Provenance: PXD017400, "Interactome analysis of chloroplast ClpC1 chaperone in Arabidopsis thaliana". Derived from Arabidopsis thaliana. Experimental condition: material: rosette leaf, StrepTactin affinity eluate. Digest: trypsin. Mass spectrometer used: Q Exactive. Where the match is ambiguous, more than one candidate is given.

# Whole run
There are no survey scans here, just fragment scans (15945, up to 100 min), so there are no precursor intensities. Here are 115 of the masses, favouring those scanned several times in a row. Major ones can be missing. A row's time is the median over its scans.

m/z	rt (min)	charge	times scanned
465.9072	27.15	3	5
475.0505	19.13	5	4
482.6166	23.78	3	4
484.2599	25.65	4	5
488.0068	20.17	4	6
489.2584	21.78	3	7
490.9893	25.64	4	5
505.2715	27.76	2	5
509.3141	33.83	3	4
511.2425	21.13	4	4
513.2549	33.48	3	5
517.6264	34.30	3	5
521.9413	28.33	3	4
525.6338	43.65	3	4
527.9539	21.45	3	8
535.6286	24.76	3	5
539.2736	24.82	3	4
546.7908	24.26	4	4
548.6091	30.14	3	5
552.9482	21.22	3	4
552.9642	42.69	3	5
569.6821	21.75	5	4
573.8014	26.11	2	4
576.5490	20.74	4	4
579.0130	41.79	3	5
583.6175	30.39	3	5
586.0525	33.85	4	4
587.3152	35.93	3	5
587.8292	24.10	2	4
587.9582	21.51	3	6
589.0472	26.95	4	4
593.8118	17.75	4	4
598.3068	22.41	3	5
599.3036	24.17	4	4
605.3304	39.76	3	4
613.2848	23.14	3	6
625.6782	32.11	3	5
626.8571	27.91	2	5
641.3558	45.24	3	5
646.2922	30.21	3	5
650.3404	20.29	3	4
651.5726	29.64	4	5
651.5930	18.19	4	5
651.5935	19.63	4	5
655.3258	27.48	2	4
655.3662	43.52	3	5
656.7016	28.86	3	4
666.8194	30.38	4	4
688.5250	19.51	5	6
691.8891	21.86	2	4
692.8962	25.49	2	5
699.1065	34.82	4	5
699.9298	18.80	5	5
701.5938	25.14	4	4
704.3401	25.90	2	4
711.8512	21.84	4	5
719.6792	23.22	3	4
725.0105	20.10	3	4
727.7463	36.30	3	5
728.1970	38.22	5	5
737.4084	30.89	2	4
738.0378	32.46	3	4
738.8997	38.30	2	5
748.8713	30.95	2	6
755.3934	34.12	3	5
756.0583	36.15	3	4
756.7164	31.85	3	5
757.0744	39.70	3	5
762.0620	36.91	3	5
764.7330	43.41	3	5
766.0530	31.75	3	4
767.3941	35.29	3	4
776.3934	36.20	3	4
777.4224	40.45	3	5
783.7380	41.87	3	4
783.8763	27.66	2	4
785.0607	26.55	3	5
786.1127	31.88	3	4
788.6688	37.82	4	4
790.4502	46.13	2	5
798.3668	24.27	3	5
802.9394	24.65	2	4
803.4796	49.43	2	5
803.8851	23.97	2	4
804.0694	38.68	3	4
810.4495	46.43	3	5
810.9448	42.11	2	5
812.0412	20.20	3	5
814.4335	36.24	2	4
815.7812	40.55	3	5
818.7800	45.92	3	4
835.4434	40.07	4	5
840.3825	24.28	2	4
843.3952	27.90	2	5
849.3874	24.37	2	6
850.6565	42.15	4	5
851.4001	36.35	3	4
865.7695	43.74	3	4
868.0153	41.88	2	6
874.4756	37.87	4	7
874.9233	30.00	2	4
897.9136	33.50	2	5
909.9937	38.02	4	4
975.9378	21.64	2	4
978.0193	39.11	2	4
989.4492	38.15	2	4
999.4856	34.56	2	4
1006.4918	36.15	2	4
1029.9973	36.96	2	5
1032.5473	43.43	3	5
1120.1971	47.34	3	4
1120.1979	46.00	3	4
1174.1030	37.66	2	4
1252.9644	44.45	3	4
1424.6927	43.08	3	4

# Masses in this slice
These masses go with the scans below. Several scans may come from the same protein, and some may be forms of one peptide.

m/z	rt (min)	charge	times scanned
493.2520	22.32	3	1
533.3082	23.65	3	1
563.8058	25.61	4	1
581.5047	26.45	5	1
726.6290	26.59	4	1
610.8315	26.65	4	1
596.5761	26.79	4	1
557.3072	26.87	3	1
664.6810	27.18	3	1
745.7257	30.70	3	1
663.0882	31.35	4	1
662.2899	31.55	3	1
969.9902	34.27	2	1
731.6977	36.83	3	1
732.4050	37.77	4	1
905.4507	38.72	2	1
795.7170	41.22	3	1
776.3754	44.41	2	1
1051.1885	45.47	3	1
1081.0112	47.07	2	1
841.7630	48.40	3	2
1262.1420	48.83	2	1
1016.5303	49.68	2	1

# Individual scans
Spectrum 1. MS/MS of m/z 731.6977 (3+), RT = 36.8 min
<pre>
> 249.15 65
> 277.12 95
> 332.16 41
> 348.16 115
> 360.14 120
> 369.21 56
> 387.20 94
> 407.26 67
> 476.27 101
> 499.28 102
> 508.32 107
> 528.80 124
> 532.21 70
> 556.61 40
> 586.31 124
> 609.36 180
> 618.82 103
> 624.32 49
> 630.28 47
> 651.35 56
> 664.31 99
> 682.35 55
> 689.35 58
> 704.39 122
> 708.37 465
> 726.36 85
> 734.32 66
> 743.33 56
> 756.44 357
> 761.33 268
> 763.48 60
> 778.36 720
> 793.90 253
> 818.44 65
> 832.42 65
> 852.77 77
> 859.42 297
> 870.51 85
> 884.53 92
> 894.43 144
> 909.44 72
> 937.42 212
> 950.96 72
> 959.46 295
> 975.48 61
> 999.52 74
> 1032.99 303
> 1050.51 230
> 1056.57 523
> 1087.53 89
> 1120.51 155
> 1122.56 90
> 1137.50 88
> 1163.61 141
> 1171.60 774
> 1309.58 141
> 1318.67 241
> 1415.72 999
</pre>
Ion assignments: y12 (1415.72), y10 (1171.60), b7 (778.36), y9 (1056.57), y12++ (708.37), y6 (756.44), y18++ (1032.99), y15++ (859.42), y17++ (959.46), b7-NH3 (761.33), y14++ (793.90), y11 (1318.67), y5 (609.36), y10++ (586.31), y9++ (528.80), y4 (508.32), b6 (664.31), int FE (277.12), b3-H2O (387.20), y7 (884.53), b10 (1137.50), y17-NH3++ (950.96), y3 (407.26)
Best hit: KFEAMGNPFDGDKFTTLFK
Assignment confidence: very strong, 99%

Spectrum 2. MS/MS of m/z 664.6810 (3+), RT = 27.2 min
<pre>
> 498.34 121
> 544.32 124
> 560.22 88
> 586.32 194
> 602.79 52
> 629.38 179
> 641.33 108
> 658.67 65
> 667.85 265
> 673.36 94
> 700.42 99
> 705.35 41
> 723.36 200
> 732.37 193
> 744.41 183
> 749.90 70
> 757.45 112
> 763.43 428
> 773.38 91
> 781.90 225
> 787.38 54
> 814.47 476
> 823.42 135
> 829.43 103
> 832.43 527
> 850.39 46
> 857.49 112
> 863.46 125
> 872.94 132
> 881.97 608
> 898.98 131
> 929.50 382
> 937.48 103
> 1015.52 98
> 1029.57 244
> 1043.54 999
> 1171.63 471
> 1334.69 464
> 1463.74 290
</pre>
Ion assignments: y10 (1043.54), y16++ (881.97), y15++ (832.43), y8 (814.47), y11 (1171.63), y12 (1334.69), y9 (929.50), y13 (1463.74), y12++ (667.85), y14++ (781.90), y13-H2O++ (723.36), y11++ (586.32), y13++ (732.37), y5 (629.38), y15-H2O++ (823.42), y4 (498.34), y7 (757.45), y17-NH3++ (937.48), y6 (700.42), y14-NH3++ (773.38), prec-H2O+++ (658.67)
Best hit: TQVTVEYKNDGGAMIPIR
Assignment confidence: very strong, 99%

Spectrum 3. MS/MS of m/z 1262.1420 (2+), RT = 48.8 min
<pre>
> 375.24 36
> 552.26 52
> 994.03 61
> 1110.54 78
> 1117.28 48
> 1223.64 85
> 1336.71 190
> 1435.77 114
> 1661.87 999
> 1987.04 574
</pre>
Ion assignments: y14 (1661.87), y17 (1987.04), y11 (1336.71), y12 (1435.77), y10 (1223.64), y9 (1110.54), y17++ (994.03), y3 (375.24)
Best hit: YFPEPDLPEVILTQEYVDSIR
Assignment confidence: strong, 90%

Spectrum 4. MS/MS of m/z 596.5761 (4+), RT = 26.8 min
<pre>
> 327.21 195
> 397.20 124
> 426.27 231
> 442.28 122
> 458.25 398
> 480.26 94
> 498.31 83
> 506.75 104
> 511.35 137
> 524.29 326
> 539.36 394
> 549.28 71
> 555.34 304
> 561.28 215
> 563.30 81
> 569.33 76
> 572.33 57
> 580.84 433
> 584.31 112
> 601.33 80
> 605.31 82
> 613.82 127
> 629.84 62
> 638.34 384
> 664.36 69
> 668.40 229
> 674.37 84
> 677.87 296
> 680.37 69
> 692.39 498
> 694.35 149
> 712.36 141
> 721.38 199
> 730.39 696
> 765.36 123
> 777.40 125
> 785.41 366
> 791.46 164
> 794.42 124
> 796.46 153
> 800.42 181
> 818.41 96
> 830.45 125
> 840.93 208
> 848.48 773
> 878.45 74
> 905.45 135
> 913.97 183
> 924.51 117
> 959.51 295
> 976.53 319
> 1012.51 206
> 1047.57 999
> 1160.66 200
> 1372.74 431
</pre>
Ion assignments: y10 (1047.57), y8 (848.48), y14++ (730.39), y6 (692.39), y11++ (580.84), y13 (1372.74), y13+++ (458.25), b5 (539.36), y12++ (638.34), y15-H2O++ (785.41), y10++ (524.29), y9 (976.53), y5 (555.34), y13-H2O++ (677.87), y9-NH3 (959.51), b4 (426.27), b6 (668.40), y11 (1160.66), y14-H2O++ (721.38), y17-H2O++ (913.97), y7 (791.46), b7 (796.46), y15++ (794.42), b8 (924.51), y9-NH3++ (480.26), y6-H2O (674.37), y4 (498.31), y12-NH3++ (629.84), y11-NH3++ (572.33)
Best hit: VLVNIEQQSPDIAQGVHGHLTK
Assignment confidence: very strong, 99%

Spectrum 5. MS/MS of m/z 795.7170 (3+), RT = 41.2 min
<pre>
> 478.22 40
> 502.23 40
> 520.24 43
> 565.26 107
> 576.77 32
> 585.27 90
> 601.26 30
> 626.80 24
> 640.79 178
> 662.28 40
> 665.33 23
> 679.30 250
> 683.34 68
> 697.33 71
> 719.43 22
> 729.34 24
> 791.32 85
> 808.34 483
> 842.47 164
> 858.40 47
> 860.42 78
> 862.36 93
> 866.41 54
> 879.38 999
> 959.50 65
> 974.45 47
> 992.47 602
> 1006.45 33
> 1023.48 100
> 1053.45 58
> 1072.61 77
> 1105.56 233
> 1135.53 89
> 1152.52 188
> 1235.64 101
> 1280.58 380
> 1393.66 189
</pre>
Ion assignments: y8 (879.38), y9 (992.47), y7 (808.34), b10 (1280.58), y6 (679.30), y10 (1105.56), b11 (1393.66), b9 (1152.52), b10++ (640.79), y5 (565.26), b8 (1023.48), y8-NH3 (862.36), y7-NH3 (791.32), b11++ (697.33), y9-H2O (974.45), b7-H2O (858.40), y4 (478.22), y6-NH3 (662.28), b8-NH3 (1006.45), b9++ (576.77), b5 (601.26), b6 (729.34)
Best hit: LNDEEKFFEQLLAENSESSR
Assignment confidence: very strong, 99%

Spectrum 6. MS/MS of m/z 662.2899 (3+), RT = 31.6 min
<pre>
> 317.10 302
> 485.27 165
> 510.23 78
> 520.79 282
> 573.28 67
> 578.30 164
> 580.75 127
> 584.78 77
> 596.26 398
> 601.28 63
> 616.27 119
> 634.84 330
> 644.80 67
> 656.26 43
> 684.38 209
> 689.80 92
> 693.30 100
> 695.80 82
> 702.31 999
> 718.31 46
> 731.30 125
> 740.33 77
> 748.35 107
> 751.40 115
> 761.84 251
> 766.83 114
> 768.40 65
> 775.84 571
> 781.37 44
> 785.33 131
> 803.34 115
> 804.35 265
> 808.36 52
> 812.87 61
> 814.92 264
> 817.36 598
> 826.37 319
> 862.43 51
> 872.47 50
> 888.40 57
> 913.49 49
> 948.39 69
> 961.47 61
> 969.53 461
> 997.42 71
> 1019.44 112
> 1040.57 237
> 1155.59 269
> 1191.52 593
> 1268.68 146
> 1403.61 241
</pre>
Ion assignments: b13++ (702.31), b15-H2O++ (817.36), b11 (1191.52), b14++ (775.84), b11++ (596.26), b15++ (826.37), b13 (1403.61), b14-H2O++ (766.83), b7 (748.35), b13-H2O++ (693.30), a6 (573.28), b12++ (644.80), b6 (601.28), b9 (961.47)
Best hit: TAAYGHFGRDDPDFTWE
Assignment confidence: very strong, 99%

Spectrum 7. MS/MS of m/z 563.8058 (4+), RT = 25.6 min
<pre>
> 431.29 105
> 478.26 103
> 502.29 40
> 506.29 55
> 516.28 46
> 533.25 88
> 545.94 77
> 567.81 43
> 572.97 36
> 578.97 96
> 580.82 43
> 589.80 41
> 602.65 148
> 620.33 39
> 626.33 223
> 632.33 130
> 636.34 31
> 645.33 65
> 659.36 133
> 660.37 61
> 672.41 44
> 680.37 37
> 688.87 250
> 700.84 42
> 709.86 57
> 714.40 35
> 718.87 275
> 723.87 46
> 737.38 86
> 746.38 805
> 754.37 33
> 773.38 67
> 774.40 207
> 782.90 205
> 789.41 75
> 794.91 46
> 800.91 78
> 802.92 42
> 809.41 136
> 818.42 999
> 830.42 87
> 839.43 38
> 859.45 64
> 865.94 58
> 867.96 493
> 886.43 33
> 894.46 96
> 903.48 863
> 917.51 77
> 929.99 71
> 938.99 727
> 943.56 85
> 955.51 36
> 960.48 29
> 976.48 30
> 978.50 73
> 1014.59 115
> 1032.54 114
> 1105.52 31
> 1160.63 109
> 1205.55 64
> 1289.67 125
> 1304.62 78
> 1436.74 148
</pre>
Ion assignments: y14++ (818.42), y16++ (903.48), y17++ (938.99), y15++ (867.96), y12++ (718.87), y17+++ (626.33), y13-NH3++ (774.40), y13++ (782.90), y12 (1436.74), y16+++ (602.65), y14-H2O++ (809.41), y18+++ (659.36), y11 (1289.67), y9 (1032.54), y10 (1160.63), y4 (431.29), y15+++ (578.97), y16-H2O++ (894.46), y14+++ (545.94), y8 (917.51), y7 (789.41), y17-H2O++ (929.99), y11++ (645.33), y15-NH3++ (859.45), y6 (660.37), y12-H2O++ (709.86), y10++ (580.82), y11-H2O++ (636.34)
Best hit: YIVAAVAQFEKDKENDVGKK
Assignment confidence: very strong, 99%

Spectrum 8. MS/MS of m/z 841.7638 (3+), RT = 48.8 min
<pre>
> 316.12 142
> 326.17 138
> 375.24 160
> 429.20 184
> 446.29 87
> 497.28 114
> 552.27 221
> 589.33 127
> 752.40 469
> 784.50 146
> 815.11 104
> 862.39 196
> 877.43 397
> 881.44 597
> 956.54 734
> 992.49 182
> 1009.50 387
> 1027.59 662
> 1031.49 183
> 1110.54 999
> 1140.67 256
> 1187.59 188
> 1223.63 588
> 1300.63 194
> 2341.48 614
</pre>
The same neutral mass as scan 3, in a different charge state and at about the same time. Recurring here: scan 3's y3, y9 and y10.
Ion assignments: y9 (1110.54), y7 (881.44), y10 (1223.63), y6 (752.40), y8 (1009.50), int PEPDL (552.27), b7 (862.39), b11 (1300.63), y3 (375.24), y5 (589.33)
Best hit: YFPEPDLPEVILTQEYVDSIR
Assignment confidence: strong, 90%

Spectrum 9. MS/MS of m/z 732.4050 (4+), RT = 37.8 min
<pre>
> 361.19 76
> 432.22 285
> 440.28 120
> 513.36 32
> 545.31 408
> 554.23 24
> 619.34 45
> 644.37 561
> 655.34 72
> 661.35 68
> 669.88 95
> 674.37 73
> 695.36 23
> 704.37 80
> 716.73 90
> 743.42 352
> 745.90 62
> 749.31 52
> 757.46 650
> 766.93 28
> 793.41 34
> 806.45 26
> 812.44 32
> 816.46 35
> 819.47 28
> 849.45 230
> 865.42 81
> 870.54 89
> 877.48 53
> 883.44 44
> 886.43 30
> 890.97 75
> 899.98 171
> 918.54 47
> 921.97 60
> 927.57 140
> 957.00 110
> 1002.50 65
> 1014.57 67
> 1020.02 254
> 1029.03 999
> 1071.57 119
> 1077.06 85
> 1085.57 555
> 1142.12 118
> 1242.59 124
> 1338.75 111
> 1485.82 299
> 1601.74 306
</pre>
Ion assignments: b18++ (1029.03), y7 (757.46), y6 (644.37), b19++ (1085.57), y5 (545.31), b12++ (743.42), b12 (1485.82), y4 (432.22), b18-H2O++ (1020.02), b14++ (849.45), b15++ (899.98), y9 (927.57), b20++ (1142.12), b11 (1338.75), b16++ (957.00), b11++ (669.88), y8 (870.54), b19-NH3++ (1077.06), y3 (361.19), b15-H2O++ (890.97), y10 (1014.57)
Best hit: ITIKPQTDRWVFPDTNSGIIVLAEGR
Assignment confidence: strong, 90%

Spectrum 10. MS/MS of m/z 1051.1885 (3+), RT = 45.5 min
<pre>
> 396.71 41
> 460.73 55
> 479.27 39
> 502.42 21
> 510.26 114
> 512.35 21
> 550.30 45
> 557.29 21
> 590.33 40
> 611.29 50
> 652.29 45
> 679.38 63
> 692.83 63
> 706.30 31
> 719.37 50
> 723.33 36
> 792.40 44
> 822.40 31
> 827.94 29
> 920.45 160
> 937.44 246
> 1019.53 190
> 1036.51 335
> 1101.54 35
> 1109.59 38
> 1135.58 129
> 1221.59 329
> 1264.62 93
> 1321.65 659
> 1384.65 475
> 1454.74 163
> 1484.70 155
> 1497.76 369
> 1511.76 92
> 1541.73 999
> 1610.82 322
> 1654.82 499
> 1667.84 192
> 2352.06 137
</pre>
Ion assignments: y13 (1541.73), y11 (1321.65), y14 (1654.82), b12 (1384.65), b13 (1497.76), y8 (1036.51), b11 (1221.59), b14 (1610.82), y7 (937.44), b15 (1667.84), b9 (1019.53), b8 (920.45), y12 (1484.70), y9 (1135.58), b9++ (510.26), y10 (1264.62), b12++ (692.83), b8++ (460.73), b11++ (611.29), y6 (719.37), b5 (550.30), b7 (792.40), b7++ (396.71), y5 (590.33)
Best hit: HLAEVNQQVSDYIIGYGEVVW(+31.99)ENSTLR
Assignment confidence: strong, 90%

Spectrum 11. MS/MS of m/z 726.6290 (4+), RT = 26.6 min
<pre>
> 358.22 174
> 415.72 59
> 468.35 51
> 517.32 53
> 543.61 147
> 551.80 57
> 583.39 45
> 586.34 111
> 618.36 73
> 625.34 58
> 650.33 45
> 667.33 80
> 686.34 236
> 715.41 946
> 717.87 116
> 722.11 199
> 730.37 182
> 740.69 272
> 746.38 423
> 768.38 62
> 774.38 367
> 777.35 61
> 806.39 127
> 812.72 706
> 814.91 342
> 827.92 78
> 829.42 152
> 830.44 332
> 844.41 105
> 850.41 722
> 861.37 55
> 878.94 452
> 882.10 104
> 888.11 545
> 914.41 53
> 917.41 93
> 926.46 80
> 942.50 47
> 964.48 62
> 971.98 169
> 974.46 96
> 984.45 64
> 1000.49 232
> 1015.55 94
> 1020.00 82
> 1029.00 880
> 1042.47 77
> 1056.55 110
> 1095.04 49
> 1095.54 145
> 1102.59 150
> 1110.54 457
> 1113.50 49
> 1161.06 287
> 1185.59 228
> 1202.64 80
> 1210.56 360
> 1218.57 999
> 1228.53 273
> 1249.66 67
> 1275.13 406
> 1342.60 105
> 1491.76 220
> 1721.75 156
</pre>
Ion assignments: y24++ (1218.57), y6 (715.41), y21++ (1029.00), y24+++ (812.72), y26+++ (888.11), y22++ (1110.54), y18++ (878.94), y15++ (746.38), y25++ (1275.13), y23+++ (774.38), y16++ (814.91), y7 (830.44), y23++ (1161.06), y22+++ (740.69), y21+++ (686.34), y20++ (1000.49), b24-NH3++ (1185.59), y15 (1491.76), b22+++ (730.37), y19++ (971.98), y10 (1102.59), y16+++ (543.61), y14++ (717.87), y9 (1015.55), y21-H2O++ (1020.00), y20+++ (667.33), b17++ (827.92), y5 (618.36), y11 (1249.66), b20-H2O++ (964.48), y7++ (415.72), y11++ (625.34), y10++ (551.80), b4 (468.35), b22++ (1095.04), b5 (583.39)
Best hit: KIIIDTYGGWGAHGGGAFSGKDPTKVDR
Assignment confidence: very strong, 99%

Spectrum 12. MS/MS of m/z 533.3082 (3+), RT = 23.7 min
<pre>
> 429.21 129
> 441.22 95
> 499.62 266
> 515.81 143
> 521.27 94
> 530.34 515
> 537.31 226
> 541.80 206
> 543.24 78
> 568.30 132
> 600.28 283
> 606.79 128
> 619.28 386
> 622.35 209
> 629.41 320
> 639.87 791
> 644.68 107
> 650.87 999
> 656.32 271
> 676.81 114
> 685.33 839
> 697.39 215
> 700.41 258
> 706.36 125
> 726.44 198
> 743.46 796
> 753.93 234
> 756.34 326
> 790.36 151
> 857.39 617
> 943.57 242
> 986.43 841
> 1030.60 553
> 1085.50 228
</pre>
Ion assignments: y13++ (650.87), y6 (743.46), y9 (1030.60), y4 (530.34), y5 (629.41), y15+++ (499.62), y14++ (700.41), y8 (943.57), y12++ (622.35), y6-NH3 (726.44), y9++ (515.81), b7 (568.30)
Best hit: TPVGGGVSSLNVNLRK
Assignment confidence: very strong, 99%
Probably co-isolated: ILGLNVETHSENNR, 3+, precursor 532.61. Ions: y5 (619.28), y6 (756.34), y7 (857.39), y8 (986.43), y9 (1085.50)

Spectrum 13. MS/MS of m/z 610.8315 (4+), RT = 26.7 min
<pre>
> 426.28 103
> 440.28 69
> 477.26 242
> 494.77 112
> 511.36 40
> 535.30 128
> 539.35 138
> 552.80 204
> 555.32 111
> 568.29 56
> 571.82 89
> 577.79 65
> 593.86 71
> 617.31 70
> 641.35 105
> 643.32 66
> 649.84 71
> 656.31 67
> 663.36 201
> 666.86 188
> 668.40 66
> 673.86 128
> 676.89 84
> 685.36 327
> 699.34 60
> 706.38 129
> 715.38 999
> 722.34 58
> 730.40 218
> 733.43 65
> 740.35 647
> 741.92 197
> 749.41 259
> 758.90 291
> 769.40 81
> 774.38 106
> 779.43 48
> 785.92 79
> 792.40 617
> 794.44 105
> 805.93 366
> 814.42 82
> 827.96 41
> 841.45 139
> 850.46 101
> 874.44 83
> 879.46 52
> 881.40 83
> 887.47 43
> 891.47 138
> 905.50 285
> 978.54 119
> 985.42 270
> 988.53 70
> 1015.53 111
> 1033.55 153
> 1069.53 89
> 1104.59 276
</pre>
Ion assignments: y13++ (715.38), y14++ (758.90), y8 (905.50), y10 (1104.59), y6 (749.41), y13+++ (477.26), y10++ (552.80), y12++ (666.86), y9 (1033.55), b5 (539.35), y13-H2O++ (706.38), y5 (555.32), y9-H2O (1015.53), y15-NH3++ (814.42), b6 (668.40), b7-NH3 (779.43), y8-H2O (887.47), a5 (511.36)
Best hit: VLVNIEQQSPDIAQGVH(+57.02)GHLTK
Assignment confidence: very weak, 25%
Lower-ranked matches: VLVNIEQQSPDIAQGVHGH(+57.02)LTK [very weak, 10%]
The fragments leave the site open.

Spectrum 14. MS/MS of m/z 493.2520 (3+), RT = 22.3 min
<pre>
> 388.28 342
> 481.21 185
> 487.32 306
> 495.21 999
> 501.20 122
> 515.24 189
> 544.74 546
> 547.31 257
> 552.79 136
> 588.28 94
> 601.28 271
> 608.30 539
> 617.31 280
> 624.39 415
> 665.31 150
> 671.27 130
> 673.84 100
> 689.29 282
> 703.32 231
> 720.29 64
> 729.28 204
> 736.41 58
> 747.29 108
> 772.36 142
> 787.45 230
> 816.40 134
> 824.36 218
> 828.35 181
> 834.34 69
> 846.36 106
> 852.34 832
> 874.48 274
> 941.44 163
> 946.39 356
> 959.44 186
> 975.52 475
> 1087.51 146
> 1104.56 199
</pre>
Ion assignments: y10-H2O++ (608.30), y8 (975.52), y5 (624.39), y4 (487.32), y10++ (617.31), y7 (874.48), y6 (787.45), y9 (1104.56), y9++ (552.79), y11++ (673.84)
Best hit: MIEETSYHVLQK
Assignment confidence: very strong, 99%

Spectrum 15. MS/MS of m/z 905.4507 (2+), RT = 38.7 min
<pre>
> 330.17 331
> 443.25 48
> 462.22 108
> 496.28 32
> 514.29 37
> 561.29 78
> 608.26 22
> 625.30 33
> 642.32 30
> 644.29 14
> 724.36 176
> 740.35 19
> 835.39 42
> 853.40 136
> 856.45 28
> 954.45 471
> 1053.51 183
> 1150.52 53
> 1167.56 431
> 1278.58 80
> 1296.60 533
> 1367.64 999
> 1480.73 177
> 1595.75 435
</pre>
Ion assignments: y12 (1367.64), y11 (1296.60), y8 (954.45), y14 (1595.75), y10 (1167.56), b3 (330.17), y9 (1053.51), y13 (1480.73), y6 (724.36), y7 (853.40), y4 (462.22), y11-H2O (1278.58), y5 (561.29), y10-NH3 (1150.52), y7-H2O (835.39), b5 (514.29), b5-H2O (496.28), b8 (856.45), b7-NH3 (740.35)
Best hit: TLDIAENVTEYVDEAK
Assignment confidence: strong, 90%

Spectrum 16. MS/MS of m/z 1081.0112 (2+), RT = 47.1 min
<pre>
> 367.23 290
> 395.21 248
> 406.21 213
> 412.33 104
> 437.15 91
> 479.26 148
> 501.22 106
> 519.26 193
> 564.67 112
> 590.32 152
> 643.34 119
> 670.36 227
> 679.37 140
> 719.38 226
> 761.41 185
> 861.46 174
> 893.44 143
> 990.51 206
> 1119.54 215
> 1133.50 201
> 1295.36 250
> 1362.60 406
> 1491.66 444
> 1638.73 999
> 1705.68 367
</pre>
Ion assignments: y14 (1638.73), y13 (1491.66), y12 (1362.60), b6 (670.36), y6 (719.38), y10 (1119.54), y3 (406.21), y9 (990.51), y8 (861.46), y5 (590.32)
Best hit: (-17.03)-QALVQFENEEEAAEALVC(+57.02)K
Assignment confidence: very strong, 99%

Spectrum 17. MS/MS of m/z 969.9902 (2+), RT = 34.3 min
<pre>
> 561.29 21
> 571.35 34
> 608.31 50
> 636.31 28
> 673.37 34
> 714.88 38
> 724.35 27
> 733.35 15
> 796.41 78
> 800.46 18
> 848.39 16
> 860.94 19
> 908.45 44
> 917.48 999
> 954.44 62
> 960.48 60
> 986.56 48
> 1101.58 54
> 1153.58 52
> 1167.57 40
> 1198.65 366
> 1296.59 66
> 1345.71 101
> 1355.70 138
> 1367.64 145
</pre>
Ion assignments: y12 (1367.64), b14++ (796.41), y11 (1296.59), y8 (954.44), prec-H2O++ (960.48), y10 (1167.57), b5 (571.35), y6 (724.35), y5 (561.29)
Best hit: KTLDIAENVTEYVDEAK picked at isotope +1
Assignment confidence: strong, 90%

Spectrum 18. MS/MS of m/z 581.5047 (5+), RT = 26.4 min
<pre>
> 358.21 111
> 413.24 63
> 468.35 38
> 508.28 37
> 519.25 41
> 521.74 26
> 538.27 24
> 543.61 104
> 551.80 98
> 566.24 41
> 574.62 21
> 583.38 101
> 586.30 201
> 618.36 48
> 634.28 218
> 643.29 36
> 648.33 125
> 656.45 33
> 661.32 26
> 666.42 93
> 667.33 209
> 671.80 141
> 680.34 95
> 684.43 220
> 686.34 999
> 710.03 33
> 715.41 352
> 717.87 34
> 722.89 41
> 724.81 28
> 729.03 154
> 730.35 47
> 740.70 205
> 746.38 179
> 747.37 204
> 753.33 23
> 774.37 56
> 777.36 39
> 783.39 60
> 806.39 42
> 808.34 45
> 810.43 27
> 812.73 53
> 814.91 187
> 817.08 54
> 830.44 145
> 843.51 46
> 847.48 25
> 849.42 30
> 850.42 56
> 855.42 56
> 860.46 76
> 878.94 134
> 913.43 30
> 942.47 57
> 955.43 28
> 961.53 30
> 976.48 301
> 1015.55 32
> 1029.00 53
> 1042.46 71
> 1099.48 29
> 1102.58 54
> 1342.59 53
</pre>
The same neutral mass as scan 11, at another charge and at about the same time. Shared peaks include scan 11's y16+++, y18++, y20+++, y21++, y21+++, y22+++, y23+++ and y24+++.
Ion assignments: y21+++ (686.34), y6 (715.41), b6 (684.43), y20+++ (667.33), y22+++ (740.70), y18+++ (586.30), y16++ (814.91), y15++ (746.38), y7 (830.44), y18++ (878.94), y19+++ (648.33), y6++ (358.21), y16+++ (543.61), b5 (583.38), y10++ (551.80), y13-H2O++ (680.34), b6-H2O (666.42), b16-H2O++ (783.39), y17++ (850.42), y23+++ (774.37), y10 (1102.58), y24+++ (812.73), y21++ (1029.00), y5 (618.36), y16-NH3++ (806.39), b4 (468.35), y9++ (508.28), y14++ (717.87), y9 (1015.55), b9 (961.53), b7 (847.48)
Best hit: KIIIDTYGGWGAHGGGAFSGKDPTKVDR
Assignment confidence: very strong, 99%

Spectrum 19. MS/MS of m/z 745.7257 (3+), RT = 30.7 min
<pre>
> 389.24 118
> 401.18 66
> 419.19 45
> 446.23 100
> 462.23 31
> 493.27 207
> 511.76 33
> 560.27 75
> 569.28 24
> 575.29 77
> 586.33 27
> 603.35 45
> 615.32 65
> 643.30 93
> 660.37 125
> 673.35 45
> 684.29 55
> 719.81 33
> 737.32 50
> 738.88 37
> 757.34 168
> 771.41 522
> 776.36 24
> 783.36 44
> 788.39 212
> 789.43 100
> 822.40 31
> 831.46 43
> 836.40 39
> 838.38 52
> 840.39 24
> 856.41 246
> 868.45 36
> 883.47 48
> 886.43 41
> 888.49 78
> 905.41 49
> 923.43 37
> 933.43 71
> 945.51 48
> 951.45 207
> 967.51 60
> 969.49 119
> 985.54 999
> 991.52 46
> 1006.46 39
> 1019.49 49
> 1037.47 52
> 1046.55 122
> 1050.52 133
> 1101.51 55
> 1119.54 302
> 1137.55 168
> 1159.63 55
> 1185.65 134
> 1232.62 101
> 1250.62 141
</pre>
Ion assignments: y9 (985.54), y7-H2O (771.41), b10-H2O (1119.54), b7 (788.39), b8 (951.45), y9++ (493.27), b10 (1137.55), b11 (1250.62), y11 (1185.65), b9 (1050.52), y6 (660.37), b11-H2O (1232.62), y8 (888.49), b10-H2O++ (560.27), b8-H2O (933.43), y5 (603.35), b6 (673.35), y5-NH3 (586.33), b10++ (569.28)
Best hit: LTKDQSDYVSIPVEGPYKPV
Assignment confidence: strong, 90%

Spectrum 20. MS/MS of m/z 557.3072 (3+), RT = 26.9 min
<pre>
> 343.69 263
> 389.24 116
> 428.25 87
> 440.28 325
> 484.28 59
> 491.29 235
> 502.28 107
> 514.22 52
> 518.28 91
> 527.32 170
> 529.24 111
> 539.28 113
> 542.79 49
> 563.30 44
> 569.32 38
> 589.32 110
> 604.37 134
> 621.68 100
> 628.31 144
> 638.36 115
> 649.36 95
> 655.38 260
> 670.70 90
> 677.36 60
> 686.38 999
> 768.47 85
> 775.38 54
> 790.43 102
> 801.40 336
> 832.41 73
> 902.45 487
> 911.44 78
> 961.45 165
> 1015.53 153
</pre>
Ion assignments: y6 (686.38), y8 (902.45), y7 (801.40), y6++ (343.69), b6 (655.38), b5 (527.32), y9 (1015.53), y3 (389.24), b6-NH3 (638.36), y5 (589.32), y4 (518.28), b4 (428.25), b7 (768.47), y10-H2O++ (563.30)
Best hit: AKDLVQITDPAEIEK
Assignment confidence: very strong, 99%

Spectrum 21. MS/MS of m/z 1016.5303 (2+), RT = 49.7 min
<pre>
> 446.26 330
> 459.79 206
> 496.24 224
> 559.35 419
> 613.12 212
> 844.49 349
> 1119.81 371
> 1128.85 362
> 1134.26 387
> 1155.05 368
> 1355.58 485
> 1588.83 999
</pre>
Ion assignments: y15 (1588.83), y5 (559.35), y8 (844.49), y4 (446.26)
Best hit: DLGGTSTTQEVVDAVIAKLD
Assignment confidence: weak, 60%

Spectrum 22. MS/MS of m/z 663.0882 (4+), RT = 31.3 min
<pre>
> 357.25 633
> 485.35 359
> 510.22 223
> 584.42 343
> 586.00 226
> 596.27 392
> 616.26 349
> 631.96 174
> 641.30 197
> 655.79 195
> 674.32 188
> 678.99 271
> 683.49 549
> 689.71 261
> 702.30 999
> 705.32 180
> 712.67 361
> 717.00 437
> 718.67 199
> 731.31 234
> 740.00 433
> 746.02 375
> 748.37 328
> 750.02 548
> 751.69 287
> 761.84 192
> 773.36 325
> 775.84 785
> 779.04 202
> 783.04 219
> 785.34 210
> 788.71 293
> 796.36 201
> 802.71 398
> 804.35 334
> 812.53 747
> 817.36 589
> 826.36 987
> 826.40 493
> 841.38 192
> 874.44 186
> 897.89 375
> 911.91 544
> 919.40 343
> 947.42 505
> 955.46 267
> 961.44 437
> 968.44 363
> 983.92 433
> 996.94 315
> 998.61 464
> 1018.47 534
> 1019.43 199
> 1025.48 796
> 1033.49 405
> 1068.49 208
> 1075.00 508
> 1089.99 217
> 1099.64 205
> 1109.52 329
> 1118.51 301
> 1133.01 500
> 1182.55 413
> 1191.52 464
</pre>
Against scan 6, the neutral mass is about 664.48 Da heavier. The peaks in common include that scan's b11, b11++, b13++, b14++ and b15++.
Ion assignments: b13++ (702.30), b15++ (826.36), b14++ (775.84), y7 (812.53), y3 (357.25), b15-H2O++ (817.36), y6 (683.49), y21+++ (826.40), y8 (998.61), b11 (1191.52), b17++ (983.92), b11++ (596.27), y4 (485.35), y5 (584.42), b16++ (919.40), y19+++ (748.37), y9 (1099.64)
Best hit: TAAYGHFGRDDPDFTWEVVKPLK
Assignment confidence: very strong, 99%

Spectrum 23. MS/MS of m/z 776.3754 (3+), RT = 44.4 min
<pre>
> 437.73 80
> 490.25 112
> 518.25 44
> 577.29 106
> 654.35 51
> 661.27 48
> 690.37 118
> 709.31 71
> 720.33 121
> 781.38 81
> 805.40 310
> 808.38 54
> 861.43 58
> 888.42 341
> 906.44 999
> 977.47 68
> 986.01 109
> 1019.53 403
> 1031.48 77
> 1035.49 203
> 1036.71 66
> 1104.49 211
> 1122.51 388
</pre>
Ion assignments: y8 (906.44), y9 (1019.53), b10 (1122.51), b8 (888.42), y7 (805.40), b9 (1035.49), b6 (720.33), y6 (690.37), y4 (490.25), y5 (577.29), b9++ (518.25)
Best hit: ADFKEEPAFSWITDLSDEVK
Assignment confidence: very strong, 99%

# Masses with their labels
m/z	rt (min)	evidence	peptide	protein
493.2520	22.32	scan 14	MIEETSYHVLQK	At3g28290
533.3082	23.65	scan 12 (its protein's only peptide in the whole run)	TPVGGGVSSLNVNLRK	IDH2 (rests on one peptide)
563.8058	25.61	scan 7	YIVAAVAQFEKDKENDVGKK	At3g28290
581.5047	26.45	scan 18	KIIIDTYGGWGAHGGGAFSGKDPTKVDR	METK3 (or a close relative)
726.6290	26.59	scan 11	KIIIDTYGGWGAHGGGAFSGKDPTKVDR	METK3 (or a close relative)
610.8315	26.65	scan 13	VLVNIEQQSPDIAQGVH(+57.02)GHLTK (only a guess)	METK3 (or a close relative), if the peptide is right
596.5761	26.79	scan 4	VLVNIEQQSPDIAQGVHGHLTK	METK3 (or a close relative)
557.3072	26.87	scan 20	AKDLVQITDPAEIEK	GATB
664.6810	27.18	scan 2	TQVTVEYKNDGGAMIPIR	METK3
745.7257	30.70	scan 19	LTKDQSDYVSIPVEGPYKPV	SAHH2
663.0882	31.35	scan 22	TAAYGHFGRDDPDFTWEVVKPLK	METK3 (or a close relative)
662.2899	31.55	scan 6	TAAYGHFGRDDPDFTWE	METK3 (or a close relative)
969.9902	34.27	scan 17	KTLDIAENVTEYVDEAK picked at isotope +1	At3g28290
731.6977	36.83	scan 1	KFEAMGNPFDGDKFTTLFK	At3g28290
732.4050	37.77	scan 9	ITIKPQTDRWVFPDTNSGIIVLAEGR	SAHH2
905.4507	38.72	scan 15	TLDIAENVTEYVDEAK	At3g28290
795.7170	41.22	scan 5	LNDEEKFFEQLLAENSESSR	At1g06730/F4H5_22 (Q9ASV2)
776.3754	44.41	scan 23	ADFKEEPAFSWITDLSDEVK	At1g06730/F4H5_22 (Q9ASV2)
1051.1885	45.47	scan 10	HLAEVNQQVSDYIIGYGEVVW(+31.99)ENSTLR	At3g28290
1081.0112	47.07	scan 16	(-17.03)-QALVQFENEEEAAEALVC(+57.02)K	At1g43190
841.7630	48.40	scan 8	YFPEPDLPEVILTQEYVDSIR	GATB
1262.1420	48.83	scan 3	YFPEPDLPEVILTQEYVDSIR	GATB
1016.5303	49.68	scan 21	DLGGTSTTQEVVDAVIAKLD (uncertain)	IDH1, if the peptide is right

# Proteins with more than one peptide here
- Scans 1, 7, 10, 14, 15 and 17: 6 peptides of UPF0496 protein At3g28290 (At3g28290, P0DI78). These scans cover residues 69-95, 107-123, 128-147, 160-178 and 368-379 of its 385 residues.
- Scans 2, 4, 6, 11, 18 and 22: 5 peptides of S-adenosylmethionine synthase 3 (METK3, Q9SJL8). These scans cover residues 92-113, 170-187, 253-280 and 365-387 of its 390 residues. 4 of the peptides could also come from a close relative. Scan 13 may belong here too.
- Scans 3, 8 and 20: 2 peptides of Glutamyl-tRNA(Gln) amidotransferase subunit B, chloroplastic/mitochondrial (GATB, Q9FV81). These scans cover residues 344-364 and 480-494 of its 550 residues.
- Scans 5 and 23: 2 peptides of At1g06730/F4H5_22 (At1g06730, Q9ASV2). These scans cover residues 211-230 and 423-442 of its 488 residues.
- Scans 9 and 19: 2 peptides of Adenosylhomocysteinase 2 (SAHH2, Q9LK36). These scans cover residues 369-394 and 462-481 of its 485 residues.